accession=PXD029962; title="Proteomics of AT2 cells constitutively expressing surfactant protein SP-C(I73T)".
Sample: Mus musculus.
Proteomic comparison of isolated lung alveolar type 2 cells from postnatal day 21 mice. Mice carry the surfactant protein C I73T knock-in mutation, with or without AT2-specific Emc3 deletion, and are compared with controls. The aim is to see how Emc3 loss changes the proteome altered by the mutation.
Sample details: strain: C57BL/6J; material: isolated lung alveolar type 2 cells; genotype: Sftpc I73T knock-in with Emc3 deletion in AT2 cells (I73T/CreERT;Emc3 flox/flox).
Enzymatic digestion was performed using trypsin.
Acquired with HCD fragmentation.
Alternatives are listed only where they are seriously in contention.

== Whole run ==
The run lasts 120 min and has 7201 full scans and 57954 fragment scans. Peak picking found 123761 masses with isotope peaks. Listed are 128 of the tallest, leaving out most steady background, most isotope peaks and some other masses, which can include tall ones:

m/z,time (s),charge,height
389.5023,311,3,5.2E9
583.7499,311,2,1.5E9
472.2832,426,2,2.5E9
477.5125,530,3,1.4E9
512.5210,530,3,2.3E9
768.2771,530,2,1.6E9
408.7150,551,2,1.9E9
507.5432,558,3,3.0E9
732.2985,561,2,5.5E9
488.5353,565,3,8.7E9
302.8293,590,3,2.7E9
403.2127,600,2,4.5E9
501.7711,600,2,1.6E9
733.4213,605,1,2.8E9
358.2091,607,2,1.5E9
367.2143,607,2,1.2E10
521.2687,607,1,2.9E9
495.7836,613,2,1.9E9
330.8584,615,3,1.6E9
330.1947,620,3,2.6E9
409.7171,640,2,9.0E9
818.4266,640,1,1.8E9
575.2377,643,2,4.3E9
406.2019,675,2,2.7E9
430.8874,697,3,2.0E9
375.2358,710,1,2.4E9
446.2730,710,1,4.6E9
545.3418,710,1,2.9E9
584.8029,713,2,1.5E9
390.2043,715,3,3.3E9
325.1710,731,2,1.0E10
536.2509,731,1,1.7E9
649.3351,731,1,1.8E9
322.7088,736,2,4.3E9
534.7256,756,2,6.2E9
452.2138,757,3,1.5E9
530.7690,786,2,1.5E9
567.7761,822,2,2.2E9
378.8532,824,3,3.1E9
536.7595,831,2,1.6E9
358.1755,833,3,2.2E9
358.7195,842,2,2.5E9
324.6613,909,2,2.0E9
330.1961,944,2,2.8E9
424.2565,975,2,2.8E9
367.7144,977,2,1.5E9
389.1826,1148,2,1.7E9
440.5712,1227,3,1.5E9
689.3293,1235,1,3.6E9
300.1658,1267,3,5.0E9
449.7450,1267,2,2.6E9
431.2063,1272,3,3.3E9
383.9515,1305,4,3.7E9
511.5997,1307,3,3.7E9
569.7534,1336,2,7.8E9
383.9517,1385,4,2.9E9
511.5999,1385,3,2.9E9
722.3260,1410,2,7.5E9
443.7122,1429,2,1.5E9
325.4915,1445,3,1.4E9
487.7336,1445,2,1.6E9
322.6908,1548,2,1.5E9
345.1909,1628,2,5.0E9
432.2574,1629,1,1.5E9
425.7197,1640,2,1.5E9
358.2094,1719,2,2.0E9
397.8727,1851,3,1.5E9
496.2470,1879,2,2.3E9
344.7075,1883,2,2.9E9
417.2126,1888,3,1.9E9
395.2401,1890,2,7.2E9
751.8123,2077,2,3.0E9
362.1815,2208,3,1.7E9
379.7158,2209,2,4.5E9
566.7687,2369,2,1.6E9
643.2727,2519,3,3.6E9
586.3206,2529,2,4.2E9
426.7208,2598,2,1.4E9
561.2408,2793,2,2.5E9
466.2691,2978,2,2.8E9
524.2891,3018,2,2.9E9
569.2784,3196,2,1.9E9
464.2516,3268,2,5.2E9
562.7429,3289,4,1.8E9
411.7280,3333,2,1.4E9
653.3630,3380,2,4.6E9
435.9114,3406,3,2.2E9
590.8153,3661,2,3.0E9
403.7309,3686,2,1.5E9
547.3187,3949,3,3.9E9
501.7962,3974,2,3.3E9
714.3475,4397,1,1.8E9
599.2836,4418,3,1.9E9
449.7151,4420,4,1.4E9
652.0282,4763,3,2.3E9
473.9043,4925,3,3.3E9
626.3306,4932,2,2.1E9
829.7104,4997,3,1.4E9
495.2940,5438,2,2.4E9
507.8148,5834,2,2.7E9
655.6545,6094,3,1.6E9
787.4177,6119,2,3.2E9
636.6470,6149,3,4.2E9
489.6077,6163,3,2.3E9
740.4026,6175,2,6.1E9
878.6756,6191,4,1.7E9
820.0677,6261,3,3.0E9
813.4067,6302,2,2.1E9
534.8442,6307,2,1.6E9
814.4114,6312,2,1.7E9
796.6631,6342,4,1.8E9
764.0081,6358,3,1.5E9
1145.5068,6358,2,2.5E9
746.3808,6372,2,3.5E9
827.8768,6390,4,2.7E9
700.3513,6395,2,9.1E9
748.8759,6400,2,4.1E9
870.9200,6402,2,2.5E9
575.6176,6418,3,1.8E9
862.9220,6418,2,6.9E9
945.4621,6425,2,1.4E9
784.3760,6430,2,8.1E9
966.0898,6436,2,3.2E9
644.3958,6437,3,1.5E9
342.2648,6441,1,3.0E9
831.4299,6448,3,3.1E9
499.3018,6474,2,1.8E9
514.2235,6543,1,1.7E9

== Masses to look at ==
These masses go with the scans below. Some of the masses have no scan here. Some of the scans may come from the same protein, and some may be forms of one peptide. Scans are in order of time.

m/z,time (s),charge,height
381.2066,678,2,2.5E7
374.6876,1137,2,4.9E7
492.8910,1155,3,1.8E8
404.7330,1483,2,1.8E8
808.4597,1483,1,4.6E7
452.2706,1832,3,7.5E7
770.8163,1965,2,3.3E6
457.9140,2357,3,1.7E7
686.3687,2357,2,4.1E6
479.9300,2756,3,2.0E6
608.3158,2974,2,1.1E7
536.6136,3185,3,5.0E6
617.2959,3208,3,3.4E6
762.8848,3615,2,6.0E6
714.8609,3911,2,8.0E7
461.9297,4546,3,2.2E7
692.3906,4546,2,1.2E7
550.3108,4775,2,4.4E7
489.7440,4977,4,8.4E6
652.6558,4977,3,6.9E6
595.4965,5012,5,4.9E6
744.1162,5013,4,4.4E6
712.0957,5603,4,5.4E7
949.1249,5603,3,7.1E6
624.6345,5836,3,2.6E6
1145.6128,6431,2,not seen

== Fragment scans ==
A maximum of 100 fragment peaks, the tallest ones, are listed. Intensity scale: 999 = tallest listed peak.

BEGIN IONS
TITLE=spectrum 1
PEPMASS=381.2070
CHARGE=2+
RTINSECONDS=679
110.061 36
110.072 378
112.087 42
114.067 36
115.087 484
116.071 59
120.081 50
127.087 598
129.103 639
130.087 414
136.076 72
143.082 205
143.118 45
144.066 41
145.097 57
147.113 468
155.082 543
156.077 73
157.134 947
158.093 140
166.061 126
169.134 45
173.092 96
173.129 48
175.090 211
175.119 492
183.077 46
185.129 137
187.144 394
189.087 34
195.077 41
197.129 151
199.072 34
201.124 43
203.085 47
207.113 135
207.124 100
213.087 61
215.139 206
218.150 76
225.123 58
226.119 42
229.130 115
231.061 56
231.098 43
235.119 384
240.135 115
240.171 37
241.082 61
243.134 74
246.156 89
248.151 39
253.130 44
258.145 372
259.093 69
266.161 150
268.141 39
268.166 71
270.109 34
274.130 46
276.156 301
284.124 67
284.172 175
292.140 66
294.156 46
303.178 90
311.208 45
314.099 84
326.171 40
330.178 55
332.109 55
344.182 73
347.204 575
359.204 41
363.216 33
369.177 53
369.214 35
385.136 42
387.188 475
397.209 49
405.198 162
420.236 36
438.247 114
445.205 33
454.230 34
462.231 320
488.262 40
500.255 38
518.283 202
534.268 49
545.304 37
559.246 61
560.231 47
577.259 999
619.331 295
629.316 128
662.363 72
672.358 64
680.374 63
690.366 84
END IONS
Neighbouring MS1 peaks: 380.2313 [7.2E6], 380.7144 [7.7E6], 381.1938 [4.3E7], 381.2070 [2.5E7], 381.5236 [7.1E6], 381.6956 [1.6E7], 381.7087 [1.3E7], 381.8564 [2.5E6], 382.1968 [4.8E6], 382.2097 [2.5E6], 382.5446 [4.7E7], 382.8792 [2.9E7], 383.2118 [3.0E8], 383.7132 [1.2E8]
Top hit: AATLEEK
Certainty: 0.99
Protein: Myosin-14 (Myh14, Q6URW6)
Assignments:
m/z 115.09: a2
m/z 129.10: y1-H2O
m/z 130.09: y1-NH3
m/z 143.08: b2
m/z 147.11: y1
m/z 226.12: b3-H2O
m/z 258.15: y2-H2O
m/z 276.16: y2
m/z 326.17: internal-TLE-H2O
m/z 344.18: internal-TLE
m/z 387.19: y3-H2O
m/z 405.20: y3
m/z 518.28: y4
m/z 619.33: y5
m/z 672.36: y6-H2O
m/z 690.37: y6

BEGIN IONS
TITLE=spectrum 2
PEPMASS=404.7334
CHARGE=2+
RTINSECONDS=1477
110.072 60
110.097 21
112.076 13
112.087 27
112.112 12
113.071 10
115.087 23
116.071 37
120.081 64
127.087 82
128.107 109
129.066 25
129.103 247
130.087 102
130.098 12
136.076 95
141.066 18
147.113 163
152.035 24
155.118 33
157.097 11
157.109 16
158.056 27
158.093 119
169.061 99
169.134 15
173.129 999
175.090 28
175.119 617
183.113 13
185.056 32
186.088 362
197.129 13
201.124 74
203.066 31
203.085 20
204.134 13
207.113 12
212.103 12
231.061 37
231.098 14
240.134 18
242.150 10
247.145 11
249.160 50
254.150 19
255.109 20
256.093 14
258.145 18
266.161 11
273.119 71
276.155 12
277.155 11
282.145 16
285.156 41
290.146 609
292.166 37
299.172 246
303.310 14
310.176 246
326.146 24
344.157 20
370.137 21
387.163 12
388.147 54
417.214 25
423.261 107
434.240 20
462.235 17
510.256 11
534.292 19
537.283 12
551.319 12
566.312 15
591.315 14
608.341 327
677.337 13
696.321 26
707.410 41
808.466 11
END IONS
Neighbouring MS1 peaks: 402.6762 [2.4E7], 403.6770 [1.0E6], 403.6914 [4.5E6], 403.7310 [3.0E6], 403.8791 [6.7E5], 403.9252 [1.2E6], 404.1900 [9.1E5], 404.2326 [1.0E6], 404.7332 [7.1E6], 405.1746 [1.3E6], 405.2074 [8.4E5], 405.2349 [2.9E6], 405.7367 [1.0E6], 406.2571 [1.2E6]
Top hit: TVGQLYK
Certainty: 0.99
Protein: Myosin-14 (Myh14, Q6URW6) (or a close relative)
Assignments:
m/z 129.10: y1-H2O
m/z 130.09: y1-NH3
m/z 136.08: Imm-Y
m/z 147.11: y1
m/z 173.13: a2
m/z 183.11: b2-H2O
m/z 201.12: b2
m/z 240.13: b3-H2O
m/z 258.15: b3
m/z 285.16: internal-VGQ
m/z 292.17: y2-H2O
m/z 299.17: internal-GQL
m/z 310.18: y2
m/z 423.26: y3
m/z 462.24: internal-GQLY
m/z 534.29: y4-NH3
m/z 551.32: y4
m/z 591.32: y5-NH3
m/z 608.34: y5
m/z 707.41: y6

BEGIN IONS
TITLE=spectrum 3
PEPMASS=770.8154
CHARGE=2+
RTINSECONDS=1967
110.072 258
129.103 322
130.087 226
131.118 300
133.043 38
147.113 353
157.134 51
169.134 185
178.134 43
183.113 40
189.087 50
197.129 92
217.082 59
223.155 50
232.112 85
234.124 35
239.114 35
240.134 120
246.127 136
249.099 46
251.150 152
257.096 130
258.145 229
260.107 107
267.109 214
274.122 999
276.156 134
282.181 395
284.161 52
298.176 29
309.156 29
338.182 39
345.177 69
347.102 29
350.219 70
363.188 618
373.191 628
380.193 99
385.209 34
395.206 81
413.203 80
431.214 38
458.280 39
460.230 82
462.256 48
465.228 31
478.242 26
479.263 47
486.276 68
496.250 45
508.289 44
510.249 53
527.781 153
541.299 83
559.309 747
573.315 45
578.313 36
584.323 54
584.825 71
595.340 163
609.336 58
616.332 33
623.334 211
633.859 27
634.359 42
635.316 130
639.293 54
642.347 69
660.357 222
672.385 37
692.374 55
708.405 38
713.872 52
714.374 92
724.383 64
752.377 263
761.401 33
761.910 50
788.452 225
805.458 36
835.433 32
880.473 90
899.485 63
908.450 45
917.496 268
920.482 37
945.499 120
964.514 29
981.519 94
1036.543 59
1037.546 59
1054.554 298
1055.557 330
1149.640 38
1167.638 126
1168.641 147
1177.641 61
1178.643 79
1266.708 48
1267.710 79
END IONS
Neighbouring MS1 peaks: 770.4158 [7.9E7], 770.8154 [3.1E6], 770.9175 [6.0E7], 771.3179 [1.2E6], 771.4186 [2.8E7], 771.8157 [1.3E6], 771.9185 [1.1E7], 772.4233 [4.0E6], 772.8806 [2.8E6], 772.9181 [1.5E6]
Top hit: C(+57.02)GEDEDTVPAEYR
Certainty: 0.90
Protein: Calpastatin (Cast, P51125)
Assignments:
m/z 133.04: a1
m/z 338.18: y2
m/z 347.10: b3
m/z 635.32: y5
m/z 835.43: y7

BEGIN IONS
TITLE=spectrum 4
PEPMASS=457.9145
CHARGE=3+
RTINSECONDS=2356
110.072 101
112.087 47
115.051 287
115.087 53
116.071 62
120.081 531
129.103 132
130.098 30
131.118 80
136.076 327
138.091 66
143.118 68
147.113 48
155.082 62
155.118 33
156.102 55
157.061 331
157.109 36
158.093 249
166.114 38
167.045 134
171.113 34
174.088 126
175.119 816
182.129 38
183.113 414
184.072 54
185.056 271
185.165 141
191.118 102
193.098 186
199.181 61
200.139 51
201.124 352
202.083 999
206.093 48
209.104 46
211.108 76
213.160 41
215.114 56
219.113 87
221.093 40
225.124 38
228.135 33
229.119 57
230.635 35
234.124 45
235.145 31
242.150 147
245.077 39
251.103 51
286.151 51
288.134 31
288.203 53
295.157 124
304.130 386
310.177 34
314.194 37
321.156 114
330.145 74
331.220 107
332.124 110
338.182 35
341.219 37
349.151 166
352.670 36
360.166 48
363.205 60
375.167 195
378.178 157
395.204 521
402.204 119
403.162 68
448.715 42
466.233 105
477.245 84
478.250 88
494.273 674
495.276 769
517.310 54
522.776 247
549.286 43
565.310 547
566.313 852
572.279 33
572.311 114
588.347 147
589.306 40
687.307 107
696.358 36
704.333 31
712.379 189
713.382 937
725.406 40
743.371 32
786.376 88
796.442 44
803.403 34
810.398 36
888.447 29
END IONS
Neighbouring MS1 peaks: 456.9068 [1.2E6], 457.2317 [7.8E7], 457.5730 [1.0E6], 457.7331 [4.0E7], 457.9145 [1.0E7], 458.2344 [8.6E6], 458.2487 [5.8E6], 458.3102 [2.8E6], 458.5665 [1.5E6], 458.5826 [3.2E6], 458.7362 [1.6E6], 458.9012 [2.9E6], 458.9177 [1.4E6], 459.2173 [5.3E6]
Top hit: EVVLQVDEERR
Certainty: 0.99
Protein: Myosin-14 (Myh14, Q6URW6)
Assignments:
m/z 112.09: Imm-R-NH3
m/z 157.11: y1-H2O
m/z 158.09: y1-NH3
m/z 166.11: y2^2+
m/z 175.12: y1
m/z 201.12: a2
m/z 211.11: b2-H2O
m/z 229.12: b2
m/z 230.64: y3^2+
m/z 286.15: y4-H2O^2+
m/z 295.16: y4^2+
m/z 310.18: b3-H2O
m/z 314.19: y2-NH3
m/z 331.22: y2
m/z 352.67: y5^2+
m/z 402.20: y6^2+
m/z 466.23: y7^2+
m/z 522.78: y8^2+
m/z 572.28: y4-NH3
m/z 572.31: y9^2+
m/z 589.31: y4
m/z 687.31: y5-NH3
m/z 704.33: y5
m/z 786.38: y6-NH3
m/z 803.40: y6
Looks chimeric with: EADYVAHATQLR/3 at m/z 458.57, with y2 288.20, y4 517.31, y5 588.35, y6 725.41, y7 796.44

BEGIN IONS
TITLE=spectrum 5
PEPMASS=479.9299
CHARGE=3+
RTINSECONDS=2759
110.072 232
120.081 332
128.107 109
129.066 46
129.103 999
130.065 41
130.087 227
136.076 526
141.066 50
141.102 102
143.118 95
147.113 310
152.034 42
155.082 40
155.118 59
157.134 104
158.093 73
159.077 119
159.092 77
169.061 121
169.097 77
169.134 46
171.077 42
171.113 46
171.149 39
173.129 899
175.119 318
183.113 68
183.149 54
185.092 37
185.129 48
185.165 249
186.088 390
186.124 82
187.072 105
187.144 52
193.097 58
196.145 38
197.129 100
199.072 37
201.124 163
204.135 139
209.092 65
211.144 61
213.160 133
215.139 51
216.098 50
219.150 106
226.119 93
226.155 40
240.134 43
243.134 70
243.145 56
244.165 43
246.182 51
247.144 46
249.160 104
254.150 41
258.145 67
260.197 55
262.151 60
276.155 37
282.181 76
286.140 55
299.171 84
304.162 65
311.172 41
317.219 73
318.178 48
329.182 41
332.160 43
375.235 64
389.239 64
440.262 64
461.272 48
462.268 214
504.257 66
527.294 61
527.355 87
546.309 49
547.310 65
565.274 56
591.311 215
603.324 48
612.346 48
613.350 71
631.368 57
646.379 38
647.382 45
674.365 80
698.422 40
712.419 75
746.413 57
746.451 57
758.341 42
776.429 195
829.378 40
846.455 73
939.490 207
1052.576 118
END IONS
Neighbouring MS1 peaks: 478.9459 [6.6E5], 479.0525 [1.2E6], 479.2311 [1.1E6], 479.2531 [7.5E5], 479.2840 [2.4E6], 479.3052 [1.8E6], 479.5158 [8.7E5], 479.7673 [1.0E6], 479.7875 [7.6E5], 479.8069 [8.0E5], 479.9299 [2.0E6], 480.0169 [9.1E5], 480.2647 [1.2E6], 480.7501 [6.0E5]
Relative to scan 2, the neutral mass is about 629.32 Da heavier. Shared peaks include scan 2's b2 and b3. Shifted by that mass: scan 2's y1 to 776.43 (y6 here), y2 to 939.49 (y7 here), y3 to 1052.58 (y8 here).
Top hit: TVGQLYK(+57.02)ESLSR
Certainty: 0.75
Close rivals: another sequence or form 0.25
Protein: Myosin-14 (Myh14, Q6URW6), if the peptide is right
Assignments:
m/z 136.08: Imm-Y
m/z 158.09: y1-NH3
m/z 173.13: a2
m/z 175.12: y1
m/z 183.11: b2-H2O
m/z 201.12: b2
m/z 240.13: b3-H2O
m/z 258.15: b3
m/z 262.15: y2
m/z 299.17: internal-GQL
m/z 375.24: y3
m/z 462.27: y4
m/z 591.31: y5
m/z 776.43: y6
m/z 939.49: y7
m/z 1052.58: y8

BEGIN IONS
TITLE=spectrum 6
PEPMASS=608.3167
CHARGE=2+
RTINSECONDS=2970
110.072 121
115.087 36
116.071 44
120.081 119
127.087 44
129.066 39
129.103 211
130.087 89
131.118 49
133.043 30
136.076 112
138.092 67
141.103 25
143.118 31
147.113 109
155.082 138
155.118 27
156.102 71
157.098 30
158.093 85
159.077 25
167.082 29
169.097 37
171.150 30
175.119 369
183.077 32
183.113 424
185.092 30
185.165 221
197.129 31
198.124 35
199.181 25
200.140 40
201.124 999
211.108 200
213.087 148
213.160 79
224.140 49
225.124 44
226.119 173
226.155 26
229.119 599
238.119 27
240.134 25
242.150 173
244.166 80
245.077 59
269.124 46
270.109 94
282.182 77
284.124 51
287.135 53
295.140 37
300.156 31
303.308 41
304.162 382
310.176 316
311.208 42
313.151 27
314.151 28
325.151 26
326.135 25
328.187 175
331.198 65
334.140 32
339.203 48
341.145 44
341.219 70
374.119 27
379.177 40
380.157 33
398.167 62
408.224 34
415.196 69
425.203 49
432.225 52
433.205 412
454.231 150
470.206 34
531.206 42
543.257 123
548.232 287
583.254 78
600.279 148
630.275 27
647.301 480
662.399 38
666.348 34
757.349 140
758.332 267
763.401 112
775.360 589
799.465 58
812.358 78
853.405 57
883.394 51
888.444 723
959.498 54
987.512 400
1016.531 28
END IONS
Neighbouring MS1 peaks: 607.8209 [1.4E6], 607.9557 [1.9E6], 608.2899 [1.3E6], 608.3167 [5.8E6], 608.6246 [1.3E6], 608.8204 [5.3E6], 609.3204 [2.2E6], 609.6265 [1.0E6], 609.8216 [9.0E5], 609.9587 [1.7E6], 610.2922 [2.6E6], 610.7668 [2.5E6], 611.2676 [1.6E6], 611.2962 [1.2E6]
Compared with scan 4, the neutral mass is about 156.10 Da lighter. The peaks in common include that scan's b2 and y1. Moved by the same mass: that scan's y4 to 433.21 (y3 here), y5 to 548.23 (y4 here), y6 to 647.30 (y5 here).
Top hit: EVVLQVDEER
Certainty: 0.99
Protein: Myosin-14 (Myh14, Q6URW6)
Assignments:
m/z 158.09: y1-NH3
m/z 175.12: y1
m/z 185.17: internal-VL-CO
m/z 201.12: a2
m/z 211.11: b2-H2O
m/z 213.16: internal-VL
m/z 229.12: b2
m/z 242.15: internal-LQ
m/z 245.08: internal-DE
m/z 287.14: y2-NH3
m/z 304.16: y2
m/z 310.18: b3-H2O
m/z 328.19: b3
m/z 341.22: internal-VLQ
m/z 374.12: internal-DEE
m/z 379.18: y6-H2O^2+
m/z 415.20: y3-H2O
m/z 433.21: y3
m/z 531.21: y4-NH3
m/z 548.23: y4
m/z 630.28: y5-NH3
m/z 647.30: y5
m/z 757.35: y6-H2O
m/z 758.33: y6-NH3
m/z 775.36: y6
m/z 888.44: y7
m/z 987.51: y8

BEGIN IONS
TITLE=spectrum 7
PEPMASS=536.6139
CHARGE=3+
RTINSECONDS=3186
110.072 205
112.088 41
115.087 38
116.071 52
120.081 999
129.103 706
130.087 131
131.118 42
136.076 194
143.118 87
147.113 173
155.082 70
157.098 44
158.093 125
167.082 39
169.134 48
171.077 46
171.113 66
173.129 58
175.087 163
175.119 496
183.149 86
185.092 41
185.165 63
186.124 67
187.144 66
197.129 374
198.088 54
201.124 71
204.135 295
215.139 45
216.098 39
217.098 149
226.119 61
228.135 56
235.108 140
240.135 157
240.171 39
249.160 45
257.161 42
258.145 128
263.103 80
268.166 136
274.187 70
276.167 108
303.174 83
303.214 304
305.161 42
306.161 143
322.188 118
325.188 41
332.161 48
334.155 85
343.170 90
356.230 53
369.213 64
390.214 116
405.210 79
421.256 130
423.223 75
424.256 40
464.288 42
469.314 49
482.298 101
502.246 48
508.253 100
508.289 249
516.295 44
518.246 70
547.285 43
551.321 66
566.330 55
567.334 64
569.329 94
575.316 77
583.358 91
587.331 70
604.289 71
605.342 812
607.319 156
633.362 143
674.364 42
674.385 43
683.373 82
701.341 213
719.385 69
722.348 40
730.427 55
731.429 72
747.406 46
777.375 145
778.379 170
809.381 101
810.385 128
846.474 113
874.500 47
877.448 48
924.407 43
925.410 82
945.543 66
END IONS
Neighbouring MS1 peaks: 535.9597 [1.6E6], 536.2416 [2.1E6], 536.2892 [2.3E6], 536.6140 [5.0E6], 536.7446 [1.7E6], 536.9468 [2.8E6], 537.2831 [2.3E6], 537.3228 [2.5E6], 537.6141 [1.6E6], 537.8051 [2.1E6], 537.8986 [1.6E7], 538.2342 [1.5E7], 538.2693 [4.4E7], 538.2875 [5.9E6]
Top hit: (+57.02)-LMATLSNTNPSFVR
Certainty: 0.65
Close rivals: another sequence or form 0.35
Protein: Myosin-14 (Myh14, Q6URW6), if the peptide is right
Assignments:
m/z 112.09: Imm-R-NH3
m/z 120.08: Imm-F
m/z 143.12: a1
m/z 158.09: y1-NH3
m/z 171.11: b1
m/z 175.12: y1
m/z 257.16: y2-NH3
m/z 274.19: y2
m/z 303.17: y5^2+
m/z 332.16: internal-PSF
m/z 421.26: y3
m/z 508.29: y4
m/z 605.34: y5
m/z 719.39: y6

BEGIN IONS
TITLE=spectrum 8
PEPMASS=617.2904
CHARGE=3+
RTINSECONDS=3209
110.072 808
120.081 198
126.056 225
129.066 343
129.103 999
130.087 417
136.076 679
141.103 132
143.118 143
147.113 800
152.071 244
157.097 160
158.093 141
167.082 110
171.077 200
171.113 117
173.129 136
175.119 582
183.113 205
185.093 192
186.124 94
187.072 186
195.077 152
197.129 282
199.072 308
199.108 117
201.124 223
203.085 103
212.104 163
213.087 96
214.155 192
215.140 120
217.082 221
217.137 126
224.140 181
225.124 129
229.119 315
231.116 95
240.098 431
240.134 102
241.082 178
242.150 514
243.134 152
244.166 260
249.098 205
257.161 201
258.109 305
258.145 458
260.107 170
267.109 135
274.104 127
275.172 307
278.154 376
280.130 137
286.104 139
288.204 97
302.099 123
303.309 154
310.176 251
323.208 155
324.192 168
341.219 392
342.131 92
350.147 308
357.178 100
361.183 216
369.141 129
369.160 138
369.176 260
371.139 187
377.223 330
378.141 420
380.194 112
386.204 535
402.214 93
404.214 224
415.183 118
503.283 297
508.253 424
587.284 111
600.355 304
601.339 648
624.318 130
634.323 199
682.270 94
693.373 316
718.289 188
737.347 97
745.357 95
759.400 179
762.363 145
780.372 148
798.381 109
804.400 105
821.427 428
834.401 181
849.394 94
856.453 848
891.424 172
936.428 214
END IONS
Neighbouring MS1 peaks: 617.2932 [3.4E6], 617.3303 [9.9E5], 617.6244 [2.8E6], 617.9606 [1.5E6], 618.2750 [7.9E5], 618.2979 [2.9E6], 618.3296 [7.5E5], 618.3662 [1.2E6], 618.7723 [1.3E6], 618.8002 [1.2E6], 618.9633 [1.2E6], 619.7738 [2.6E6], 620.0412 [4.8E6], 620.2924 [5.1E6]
Top hit: LDGESSELQEQMVEQK
Certainty: 0.99
Protein: Myosin-14 (Myh14, Q6URW6)
Assignments:
m/z 129.10: y1-H2O
m/z 130.09: y1-NH3
m/z 147.11: y1
m/z 201.12: a2
m/z 229.12: b2
m/z 257.16: y2-H2O
m/z 258.15: a3
m/z 275.17: y2
m/z 386.20: y3-H2O
m/z 404.21: y3
m/z 415.18: b4
m/z 503.28: y4
m/z 634.32: y5
m/z 718.29: b7
m/z 745.36: y6-NH3
m/z 891.42: y7

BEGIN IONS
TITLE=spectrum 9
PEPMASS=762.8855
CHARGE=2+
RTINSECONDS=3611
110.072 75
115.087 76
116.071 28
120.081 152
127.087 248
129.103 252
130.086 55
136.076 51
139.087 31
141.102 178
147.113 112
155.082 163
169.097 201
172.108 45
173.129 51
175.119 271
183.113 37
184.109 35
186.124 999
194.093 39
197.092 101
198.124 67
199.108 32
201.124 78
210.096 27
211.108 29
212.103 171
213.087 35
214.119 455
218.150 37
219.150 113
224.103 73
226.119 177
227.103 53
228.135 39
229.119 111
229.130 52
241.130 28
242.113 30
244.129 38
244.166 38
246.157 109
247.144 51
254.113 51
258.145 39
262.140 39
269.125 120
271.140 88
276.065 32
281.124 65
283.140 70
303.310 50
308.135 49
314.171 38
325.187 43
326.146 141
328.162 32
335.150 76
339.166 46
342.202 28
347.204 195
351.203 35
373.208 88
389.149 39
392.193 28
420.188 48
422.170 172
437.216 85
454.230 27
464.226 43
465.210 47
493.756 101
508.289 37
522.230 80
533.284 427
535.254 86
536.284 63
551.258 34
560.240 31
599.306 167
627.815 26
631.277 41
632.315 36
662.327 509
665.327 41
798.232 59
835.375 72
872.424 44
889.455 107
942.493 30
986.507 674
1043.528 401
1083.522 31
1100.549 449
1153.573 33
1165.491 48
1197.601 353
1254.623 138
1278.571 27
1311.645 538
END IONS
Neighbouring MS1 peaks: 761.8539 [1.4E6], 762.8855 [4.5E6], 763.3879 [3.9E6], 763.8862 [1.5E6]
Top hit: NVGGPGGPQVEWTAR
Certainty: 0.99
Protein: Myosin-14 (Myh14, Q6URW6)
Assignments:
m/z 127.09: internal-GP-CO
m/z 155.08: internal-GP
m/z 175.12: y1
m/z 186.12: a2
m/z 197.09: b2-NH3
m/z 198.12: internal-PQ-CO
m/z 201.12: internal-VE-CO
m/z 211.11: internal-VE-H2O
m/z 212.10: internal-GGP
m/z 214.12: b2
m/z 226.12: internal-PQ
m/z 228.14: internal-QV
m/z 229.12: internal-VE
m/z 229.13: y2-NH3
m/z 246.16: y2
m/z 254.11: b3-NH3
m/z 269.13: internal-GGPG
m/z 271.14: b3
m/z 283.14: internal-GPQ
m/z 325.19: internal-PQV
m/z 328.16: b4
m/z 347.20: y3
m/z 437.22: internal-PGGPQ
m/z 454.23: internal-PQVE
m/z 464.23: b6-H2O
m/z 465.21: b6-NH3
m/z 493.76: y8^2+
m/z 522.23: b7-NH3
m/z 533.28: y4
m/z 536.28: internal-PGGPQV
m/z 599.31: y11^2+
m/z 627.82: y12^2+
m/z 662.33: y5
m/z 872.42: y7-NH3
m/z 889.46: y7
m/z 986.51: y8
m/z 1043.53: y9
m/z 1083.52: y10-NH3
m/z 1100.55: y10
m/z 1197.60: y11
m/z 1254.62: y12
m/z 1311.65: y13

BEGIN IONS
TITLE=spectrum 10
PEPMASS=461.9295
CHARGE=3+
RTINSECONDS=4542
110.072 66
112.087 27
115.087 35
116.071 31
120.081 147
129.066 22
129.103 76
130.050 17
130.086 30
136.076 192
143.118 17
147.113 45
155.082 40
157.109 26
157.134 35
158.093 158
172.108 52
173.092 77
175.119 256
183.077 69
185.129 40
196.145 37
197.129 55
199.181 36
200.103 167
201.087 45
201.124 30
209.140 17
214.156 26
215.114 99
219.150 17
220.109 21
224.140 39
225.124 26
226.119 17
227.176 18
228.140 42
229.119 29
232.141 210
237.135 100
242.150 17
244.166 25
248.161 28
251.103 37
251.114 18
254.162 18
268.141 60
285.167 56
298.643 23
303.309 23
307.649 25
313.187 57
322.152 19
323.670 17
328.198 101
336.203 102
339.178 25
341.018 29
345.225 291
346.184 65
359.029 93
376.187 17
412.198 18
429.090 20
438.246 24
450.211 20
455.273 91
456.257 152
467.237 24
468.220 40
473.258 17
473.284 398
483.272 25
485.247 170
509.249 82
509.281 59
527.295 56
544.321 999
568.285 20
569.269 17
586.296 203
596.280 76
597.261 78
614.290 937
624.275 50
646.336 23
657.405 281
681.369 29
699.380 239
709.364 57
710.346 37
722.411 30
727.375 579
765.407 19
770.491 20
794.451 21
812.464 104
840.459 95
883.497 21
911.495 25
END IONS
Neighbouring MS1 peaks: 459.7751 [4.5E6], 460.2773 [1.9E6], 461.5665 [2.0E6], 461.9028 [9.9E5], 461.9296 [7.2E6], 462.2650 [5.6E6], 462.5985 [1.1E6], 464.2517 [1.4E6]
Top hit: QRAEELLAQLGR
Certainty: 0.99
Protein: Myosin-14 (Myh14, Q6URW6)
Assignments:
m/z 112.09: Imm-R-NH3
m/z 157.11: y1-H2O
m/z 157.13: internal-LA-CO
m/z 158.09: y1-NH3
m/z 172.11: internal-AQ-CO
m/z 173.09: internal-AE-CO
m/z 175.12: y1
m/z 183.08: internal-AE-H2O
m/z 185.13: internal-LA
m/z 199.18: internal-LL-CO
m/z 200.10: internal-AQ
m/z 201.09: internal-AE
m/z 214.16: internal-QL-CO
m/z 215.11: y2-NH3
m/z 227.18: internal-LL
m/z 232.14: y2
m/z 242.15: internal-QL
m/z 268.14: b2-NH3
m/z 285.17: b2
m/z 298.64: b5-H2O^2+
m/z 307.65: b5^2+
m/z 313.19: internal-LAQ
m/z 328.20: y3-NH3
m/z 339.18: b3-NH3
m/z 345.23: y3
m/z 455.27: y4-H2O
m/z 456.26: b8^2+
m/z 467.24: b4-H2O
m/z 468.22: b4-NH3
m/z 473.28: y4
m/z 485.25: b4
m/z 527.30: y5-NH3
m/z 544.32: y5
m/z 586.30: a5
m/z 596.28: b5-H2O
m/z 597.26: b5-NH3
m/z 614.29: b5
m/z 657.41: y6
m/z 699.38: a6
m/z 709.36: b6-H2O
m/z 710.35: b6-NH3
m/z 727.38: b6
m/z 770.49: y7
m/z 812.46: a7
m/z 840.46: b7
m/z 883.50: a8
m/z 911.50: b8

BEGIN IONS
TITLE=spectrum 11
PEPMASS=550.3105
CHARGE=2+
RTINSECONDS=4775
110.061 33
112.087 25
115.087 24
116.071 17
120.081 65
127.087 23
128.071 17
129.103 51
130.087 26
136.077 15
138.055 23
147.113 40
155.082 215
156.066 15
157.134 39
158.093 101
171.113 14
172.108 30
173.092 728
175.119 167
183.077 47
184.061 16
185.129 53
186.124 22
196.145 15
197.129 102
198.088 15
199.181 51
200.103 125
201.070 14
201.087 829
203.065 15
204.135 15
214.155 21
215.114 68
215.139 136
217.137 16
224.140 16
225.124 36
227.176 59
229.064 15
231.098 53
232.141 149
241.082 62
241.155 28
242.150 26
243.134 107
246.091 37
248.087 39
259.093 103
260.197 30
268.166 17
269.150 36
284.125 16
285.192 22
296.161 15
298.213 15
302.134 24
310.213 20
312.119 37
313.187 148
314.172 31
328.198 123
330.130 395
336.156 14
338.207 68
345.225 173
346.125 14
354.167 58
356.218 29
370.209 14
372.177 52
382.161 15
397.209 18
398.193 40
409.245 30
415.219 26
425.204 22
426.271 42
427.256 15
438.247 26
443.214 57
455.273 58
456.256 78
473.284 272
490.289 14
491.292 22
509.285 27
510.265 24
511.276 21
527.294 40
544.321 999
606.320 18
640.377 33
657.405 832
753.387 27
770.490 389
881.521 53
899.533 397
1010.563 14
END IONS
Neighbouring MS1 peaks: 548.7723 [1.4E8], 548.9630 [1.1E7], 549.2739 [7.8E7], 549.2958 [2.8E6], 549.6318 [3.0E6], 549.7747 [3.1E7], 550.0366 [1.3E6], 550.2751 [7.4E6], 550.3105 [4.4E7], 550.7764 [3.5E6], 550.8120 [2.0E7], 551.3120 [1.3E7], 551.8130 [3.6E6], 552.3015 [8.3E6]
Against scan 10, the neutral mass is about 284.16 Da lighter. The peaks in common include that scan's y1, y2, y3, y4, y5, y6 and y7. Moved by the same mass: that scan's b4 to 201.09 (b2 here), b5 to 330.13 (b3 here), b6 to 443.21 (b4 here).
Top hit: AEELLAQLGR
Certainty: 0.99
Protein: Myosin-14 (Myh14, Q6URW6)
Assignments:
m/z 112.09: Imm-R-NH3
m/z 157.13: internal-LA-CO
m/z 158.09: y1-NH3
m/z 171.11: internal-LG
m/z 172.11: internal-AQ-CO
m/z 173.09: a2
m/z 175.12: y1
m/z 183.08: b2-H2O
m/z 185.13: internal-LA
m/z 199.18: internal-LL-CO
m/z 200.10: internal-AQ
m/z 201.09: b2
m/z 214.16: internal-QL-CO
m/z 215.11: y2-NH3
m/z 215.14: internal-EL-CO
m/z 225.12: internal-EL-H2O
m/z 227.18: internal-LL
m/z 231.10: internal-EE-CO
m/z 232.14: y2
m/z 241.08: internal-EE-H2O
m/z 242.15: internal-QL
m/z 243.13: internal-EL
m/z 259.09: internal-EE
m/z 298.21: internal-LLA
m/z 302.13: a3
m/z 312.12: b3-H2O
m/z 313.19: internal-LAQ
m/z 328.20: y3-NH3
m/z 330.13: b3
m/z 338.21: internal-ELL-H2O
m/z 345.23: y3
m/z 354.17: internal-EEL-H2O
m/z 356.22: internal-ELL
m/z 370.21: internal-AQLG
m/z 372.18: internal-EEL
m/z 415.22: a4
m/z 425.20: b4-H2O
m/z 426.27: internal-LLAQ
m/z 427.26: internal-ELLA
m/z 443.21: b4
m/z 455.27: y4-H2O
m/z 456.26: y4-NH3
m/z 473.28: y4
m/z 527.29: y5-NH3
m/z 544.32: y5
m/z 640.38: y6-NH3
m/z 657.41: y6
m/z 770.49: y7
m/z 881.52: y8-H2O
m/z 899.53: y8
m/z 1010.56: y9-H2O

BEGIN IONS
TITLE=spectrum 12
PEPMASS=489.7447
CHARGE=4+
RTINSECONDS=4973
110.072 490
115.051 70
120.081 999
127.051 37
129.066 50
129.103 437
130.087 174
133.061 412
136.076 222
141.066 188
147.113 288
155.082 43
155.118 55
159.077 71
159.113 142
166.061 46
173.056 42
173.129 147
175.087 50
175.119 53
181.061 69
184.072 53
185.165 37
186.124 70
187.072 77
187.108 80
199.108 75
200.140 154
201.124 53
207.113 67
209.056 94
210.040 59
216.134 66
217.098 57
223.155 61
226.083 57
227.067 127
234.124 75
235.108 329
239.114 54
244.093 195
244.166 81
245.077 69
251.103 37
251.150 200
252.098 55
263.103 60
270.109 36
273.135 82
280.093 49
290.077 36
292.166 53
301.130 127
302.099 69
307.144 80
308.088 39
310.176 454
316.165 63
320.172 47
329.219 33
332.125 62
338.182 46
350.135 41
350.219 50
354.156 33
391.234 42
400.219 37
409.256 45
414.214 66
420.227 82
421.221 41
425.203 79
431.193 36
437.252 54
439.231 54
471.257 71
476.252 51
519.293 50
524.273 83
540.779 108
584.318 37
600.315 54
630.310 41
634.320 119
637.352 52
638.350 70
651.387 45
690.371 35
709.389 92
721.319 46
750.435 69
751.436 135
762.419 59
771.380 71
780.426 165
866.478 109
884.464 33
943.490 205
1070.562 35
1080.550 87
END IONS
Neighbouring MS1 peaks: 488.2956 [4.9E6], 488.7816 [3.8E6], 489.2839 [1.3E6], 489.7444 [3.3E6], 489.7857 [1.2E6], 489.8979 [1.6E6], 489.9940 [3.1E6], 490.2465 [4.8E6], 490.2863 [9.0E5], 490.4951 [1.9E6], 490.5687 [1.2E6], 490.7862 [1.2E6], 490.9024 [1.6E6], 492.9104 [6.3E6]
Top hit: DQADFSVLHYAGKVDYK
Certainty: 0.99
Protein: Myosin-14 (Myh14, Q6URW6)
Assignments:
m/z 110.07: Imm-H
m/z 120.08: Imm-F
m/z 129.10: y1-H2O
m/z 130.09: y1-NH3
m/z 136.08: Imm-Y
m/z 147.11: y1
m/z 226.08: b2-H2O
m/z 227.07: b2-NH3
m/z 244.09: b2
m/z 292.17: y2-H2O
m/z 310.18: y2
m/z 332.13: internal-DFS-H2O
m/z 350.14: internal-DFS
m/z 350.22: internal-VLH
m/z 400.22: internal-GKVD
m/z 414.21: internal-LHY
m/z 420.23: internal-YAGK
m/z 425.20: y3
m/z 437.25: internal-SVLH
m/z 524.27: y4
m/z 540.78: y9^2+
m/z 690.37: y12^2+
m/z 709.39: y6
m/z 762.42: y7-H2O
m/z 780.43: y7
m/z 943.49: y8
m/z 1080.55: y9

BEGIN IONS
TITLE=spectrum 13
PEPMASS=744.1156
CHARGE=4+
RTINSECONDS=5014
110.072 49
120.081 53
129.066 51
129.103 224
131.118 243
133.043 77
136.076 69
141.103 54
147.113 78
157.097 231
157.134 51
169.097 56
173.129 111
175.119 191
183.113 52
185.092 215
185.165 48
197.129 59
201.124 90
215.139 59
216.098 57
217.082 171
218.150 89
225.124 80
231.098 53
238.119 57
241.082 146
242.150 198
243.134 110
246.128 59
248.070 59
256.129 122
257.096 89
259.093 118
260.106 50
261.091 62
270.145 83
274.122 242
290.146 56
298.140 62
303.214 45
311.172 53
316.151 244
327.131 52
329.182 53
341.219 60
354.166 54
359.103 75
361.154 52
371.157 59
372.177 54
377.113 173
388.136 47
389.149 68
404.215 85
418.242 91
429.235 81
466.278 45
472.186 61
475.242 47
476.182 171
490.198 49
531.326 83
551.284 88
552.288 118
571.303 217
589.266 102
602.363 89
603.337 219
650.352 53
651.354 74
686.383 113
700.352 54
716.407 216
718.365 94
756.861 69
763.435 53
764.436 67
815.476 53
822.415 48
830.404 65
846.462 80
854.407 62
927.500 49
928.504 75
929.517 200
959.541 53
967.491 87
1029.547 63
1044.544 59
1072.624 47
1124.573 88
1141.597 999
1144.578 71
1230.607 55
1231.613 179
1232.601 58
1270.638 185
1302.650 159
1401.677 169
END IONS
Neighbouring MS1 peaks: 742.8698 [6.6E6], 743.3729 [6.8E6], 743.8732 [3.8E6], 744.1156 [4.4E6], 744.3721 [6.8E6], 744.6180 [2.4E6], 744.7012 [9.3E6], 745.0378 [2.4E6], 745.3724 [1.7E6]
Top hit: LSQLEEELEEEQNNSELLKDHYRK
Certainty: 0.90
Protein: Myosin-14 (Myh14, Q6URW6)
Assignments:
m/z 110.07: Imm-H
m/z 129.10: y1-H2O
m/z 136.08: Imm-Y
m/z 147.11: y1
m/z 173.13: a2
m/z 183.11: b2-H2O
m/z 201.12: b2
m/z 303.21: y2
m/z 311.17: b3-H2O
m/z 329.18: b3
m/z 466.28: y3
m/z 571.30: b5
m/z 603.34: y4
m/z 700.35: b6
m/z 718.37: y5
m/z 846.46: y6
m/z 959.54: y7
m/z 1072.62: y8
Looks chimeric with: SPASDTYIVFGEAK/2 at m/z 742.87, with b2 185.09, y2 218.15, b3 256.13, y4 404.22, y5 551.28, y6 650.35, y7 763.44

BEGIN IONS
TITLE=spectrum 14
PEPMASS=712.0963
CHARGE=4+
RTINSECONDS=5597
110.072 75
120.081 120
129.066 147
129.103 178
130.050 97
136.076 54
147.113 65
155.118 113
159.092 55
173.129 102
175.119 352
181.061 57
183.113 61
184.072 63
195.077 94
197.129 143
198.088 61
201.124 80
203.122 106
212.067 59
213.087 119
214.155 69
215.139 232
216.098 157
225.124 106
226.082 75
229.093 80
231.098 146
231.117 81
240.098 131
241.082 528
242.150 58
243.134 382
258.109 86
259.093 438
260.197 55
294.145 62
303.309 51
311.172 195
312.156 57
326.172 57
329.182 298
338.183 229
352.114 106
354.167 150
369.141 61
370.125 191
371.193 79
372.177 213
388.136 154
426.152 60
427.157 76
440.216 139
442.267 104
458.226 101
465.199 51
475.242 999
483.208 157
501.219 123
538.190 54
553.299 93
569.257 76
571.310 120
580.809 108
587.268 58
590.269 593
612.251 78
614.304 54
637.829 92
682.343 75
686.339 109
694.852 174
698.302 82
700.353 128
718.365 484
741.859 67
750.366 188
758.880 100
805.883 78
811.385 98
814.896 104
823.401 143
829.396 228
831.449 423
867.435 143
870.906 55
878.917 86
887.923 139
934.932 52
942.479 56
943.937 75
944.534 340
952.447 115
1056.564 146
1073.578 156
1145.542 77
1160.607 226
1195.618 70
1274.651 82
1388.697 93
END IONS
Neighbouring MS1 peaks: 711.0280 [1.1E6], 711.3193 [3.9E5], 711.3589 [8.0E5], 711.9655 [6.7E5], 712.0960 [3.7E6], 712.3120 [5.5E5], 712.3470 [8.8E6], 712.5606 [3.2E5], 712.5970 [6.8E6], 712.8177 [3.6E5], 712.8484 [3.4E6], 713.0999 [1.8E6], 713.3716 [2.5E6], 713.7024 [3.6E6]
Compared with scan 13, the neutral mass is about 128.08 Da lighter. The peaks in common include that scan's b2, b3, b5 and b6. Shifted by that mass: that scan's y7 to 831.45 (y6 here), y8 to 944.53 (y7 here).
Top hit: LSQLEEELEEEQNNSELLKDHYR
Certainty: 0.99
Protein: Myosin-14 (Myh14, Q6URW6)
Assignments:
m/z 110.07: Imm-H
m/z 136.08: Imm-Y
m/z 173.13: a2
m/z 175.12: y1
m/z 183.11: b2-H2O
m/z 198.09: internal-SQ-H2O
m/z 201.12: b2
m/z 214.16: internal-QL-CO
m/z 215.14: internal-LE-CO
m/z 216.10: internal-SQ
m/z 225.12: internal-LE-H2O
m/z 229.09: internal-NN
m/z 231.10: internal-EE-CO
m/z 240.10: internal-EQ-H2O
m/z 241.08: internal-EE-H2O
m/z 242.15: internal-QL
m/z 243.13: internal-LE
m/z 258.11: internal-EQ
m/z 259.09: internal-EE
m/z 311.17: b3-H2O
m/z 312.16: b3-NH3
m/z 329.18: b3
m/z 338.18: y2
m/z 354.17: internal-LEE-H2O
m/z 370.13: internal-EEE-H2O
m/z 371.19: internal-QLE
m/z 372.18: internal-LEE
m/z 388.14: internal-EEE
m/z 442.27: b4
m/z 458.23: internal-SQLE
m/z 475.24: y3
m/z 501.22: internal-LEEE
m/z 553.30: b5-H2O
m/z 571.31: b5
m/z 580.81: y9^2+
m/z 590.27: y4
m/z 637.83: y10^2+
m/z 682.34: b6-H2O
m/z 686.34: y11-NH3^2+
m/z 694.85: y11^2+
m/z 700.35: b6
m/z 718.37: y5
m/z 750.37: y12-NH3^2+
m/z 758.88: y12^2+
m/z 811.39: b7-H2O
m/z 814.90: y13-NH3^2+
m/z 823.40: y13^2+
m/z 829.40: b7
m/z 831.45: y6
m/z 878.92: y14-H2O^2+
m/z 887.92: y14^2+
m/z 942.48: b8
m/z 943.94: y15-NH3^2+
m/z 944.53: y7
m/z 952.45: y15^2+
m/z 1073.58: y8
m/z 1160.61: y9
m/z 1274.65: y10
m/z 1388.70: y11

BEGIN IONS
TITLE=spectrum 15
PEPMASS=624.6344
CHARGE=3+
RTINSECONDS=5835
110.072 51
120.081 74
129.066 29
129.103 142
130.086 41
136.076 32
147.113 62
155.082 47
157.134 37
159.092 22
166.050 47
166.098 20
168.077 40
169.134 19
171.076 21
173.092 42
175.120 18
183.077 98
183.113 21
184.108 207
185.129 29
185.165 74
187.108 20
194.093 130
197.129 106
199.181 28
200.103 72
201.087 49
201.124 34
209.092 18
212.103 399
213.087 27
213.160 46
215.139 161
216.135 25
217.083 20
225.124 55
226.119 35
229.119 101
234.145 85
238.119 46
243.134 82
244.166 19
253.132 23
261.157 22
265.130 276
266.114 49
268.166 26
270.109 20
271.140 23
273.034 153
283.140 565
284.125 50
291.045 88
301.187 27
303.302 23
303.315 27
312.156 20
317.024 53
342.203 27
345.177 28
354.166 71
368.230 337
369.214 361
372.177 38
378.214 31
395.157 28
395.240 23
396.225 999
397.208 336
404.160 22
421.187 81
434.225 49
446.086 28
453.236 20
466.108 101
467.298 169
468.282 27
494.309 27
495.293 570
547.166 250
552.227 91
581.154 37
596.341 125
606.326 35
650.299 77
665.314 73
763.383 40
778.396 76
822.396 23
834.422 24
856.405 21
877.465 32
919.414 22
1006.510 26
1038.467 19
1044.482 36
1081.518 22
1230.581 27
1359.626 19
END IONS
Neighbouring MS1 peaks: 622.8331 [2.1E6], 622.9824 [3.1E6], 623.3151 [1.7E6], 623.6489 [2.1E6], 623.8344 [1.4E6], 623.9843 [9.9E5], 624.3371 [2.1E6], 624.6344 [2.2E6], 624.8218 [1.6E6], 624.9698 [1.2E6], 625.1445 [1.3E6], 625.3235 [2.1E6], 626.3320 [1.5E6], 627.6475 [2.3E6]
Top hit: not identified

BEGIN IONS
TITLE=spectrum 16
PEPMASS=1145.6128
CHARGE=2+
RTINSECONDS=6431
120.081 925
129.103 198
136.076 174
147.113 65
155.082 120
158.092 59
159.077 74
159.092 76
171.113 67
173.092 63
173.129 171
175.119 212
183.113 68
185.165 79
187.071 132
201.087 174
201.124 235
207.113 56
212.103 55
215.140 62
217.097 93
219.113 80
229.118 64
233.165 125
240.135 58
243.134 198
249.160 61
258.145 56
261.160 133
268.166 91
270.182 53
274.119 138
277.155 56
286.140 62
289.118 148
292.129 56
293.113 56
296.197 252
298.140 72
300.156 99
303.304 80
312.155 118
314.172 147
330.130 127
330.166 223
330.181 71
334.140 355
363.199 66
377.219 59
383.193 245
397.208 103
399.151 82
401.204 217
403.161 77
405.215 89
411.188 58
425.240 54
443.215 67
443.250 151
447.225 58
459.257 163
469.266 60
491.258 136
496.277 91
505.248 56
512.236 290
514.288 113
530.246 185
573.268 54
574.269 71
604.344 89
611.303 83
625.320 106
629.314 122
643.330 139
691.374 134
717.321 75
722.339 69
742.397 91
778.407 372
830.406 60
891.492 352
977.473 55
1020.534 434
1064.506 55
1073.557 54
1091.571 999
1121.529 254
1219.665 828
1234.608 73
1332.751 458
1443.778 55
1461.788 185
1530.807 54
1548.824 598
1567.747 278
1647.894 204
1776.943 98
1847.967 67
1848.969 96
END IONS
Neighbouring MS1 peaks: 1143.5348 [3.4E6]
Top hit: LSLEAEVSELKAELSSLQTSR
Certainty: 0.99
Protein: Myosin-14 (Myh14, Q6URW6)
Assignments:
m/z 158.09: y1-NH3
m/z 173.09: internal-EA-CO
m/z 173.13: a2
m/z 175.12: y1
m/z 183.11: b2-H2O
m/z 201.09: internal-EA
m/z 201.12: b2
m/z 215.14: internal-LE-CO
m/z 229.12: internal-EV
m/z 243.13: internal-LE
m/z 296.20: b3-H2O
m/z 300.16: internal-AEV
m/z 312.16: internal-SLE-H2O
m/z 314.17: internal-LEA
m/z 330.13: internal-EAE
m/z 330.17: internal-SLE
m/z 363.20: y3
m/z 401.20: internal-SLEA
m/z 425.24: b4-H2O
m/z 443.22: internal-LEAE
m/z 443.25: b4
m/z 491.26: y4
m/z 496.28: b5-H2O
m/z 514.29: b5
m/z 604.34: y5
m/z 625.32: b6-H2O
m/z 643.33: b6
m/z 691.37: y6
m/z 742.40: b7
m/z 778.41: y7
m/z 891.49: y8
m/z 1020.53: y9
m/z 1073.56: y10-H2O
m/z 1091.57: y10
m/z 1219.67: y11
m/z 1332.75: y12
m/z 1443.78: y13-H2O
m/z 1461.79: y13
m/z 1530.81: y14-H2O
m/z 1548.82: y14
m/z 1647.89: y15
m/z 1776.94: y16
m/z 1847.97: y17
m/z 1848.97: y17 iso1

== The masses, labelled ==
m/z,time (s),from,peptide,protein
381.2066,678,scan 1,AATLEEK,Myh14
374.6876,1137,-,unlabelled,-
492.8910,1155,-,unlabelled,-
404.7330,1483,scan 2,TVGQLYK,Myh14 (or a close relative)
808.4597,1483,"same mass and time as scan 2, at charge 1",TVGQLYK,Myh14 (or a close relative)
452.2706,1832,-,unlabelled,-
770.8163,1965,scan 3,C(+57.02)GEDEDTVPAEYR,Cast
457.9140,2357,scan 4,EVVLQVDEERR,Myh14
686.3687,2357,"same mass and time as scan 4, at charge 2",EVVLQVDEERR,Myh14
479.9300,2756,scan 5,TVGQLYK(+57.02)ESLSR (uncertain),"Myh14, if the peptide is right"
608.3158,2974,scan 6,EVVLQVDEER,Myh14
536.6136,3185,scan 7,(+57.02)-LMATLSNTNPSFVR (uncertain),"Myh14, if the peptide is right"
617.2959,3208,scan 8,LDGESSELQEQMVEQK,Myh14
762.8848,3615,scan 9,NVGGPGGPQVEWTAR,Myh14
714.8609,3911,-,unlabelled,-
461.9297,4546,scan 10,QRAEELLAQLGR,Myh14
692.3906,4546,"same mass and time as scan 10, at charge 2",QRAEELLAQLGR,Myh14
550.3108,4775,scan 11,AEELLAQLGR,Myh14
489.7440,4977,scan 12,DQADFSVLHYAGKVDYK,Myh14
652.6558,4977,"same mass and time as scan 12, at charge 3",DQADFSVLHYAGKVDYK,Myh14
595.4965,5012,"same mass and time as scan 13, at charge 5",LSQLEEELEEEQNNSELLKDHYRK,Myh14
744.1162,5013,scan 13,LSQLEEELEEEQNNSELLKDHYRK,Myh14
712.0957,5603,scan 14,LSQLEEELEEEQNNSELLKDHYR,Myh14
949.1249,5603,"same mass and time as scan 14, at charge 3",LSQLEEELEEEQNNSELLKDHYR,Myh14
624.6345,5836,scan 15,unlabelled,-
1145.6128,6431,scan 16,LSLEAEVSELKAELSSLQTSR,Myh14

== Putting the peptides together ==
- Scans 1, 2, 4, 6, 8, 9, 10, 11, 12, 13, 14 and 16: 12 peptides of Myosin-14 (Myh14, Q6URW6). These scans cover residues 35-49, 594-610, 673-679, 1081-1108, 1248-1268, 1746-1752, 1759-1782 and 1874-1884 of its 2000 residues. 1 of the peptides could also come from a close relative. Scans 5 and 7 may belong here too.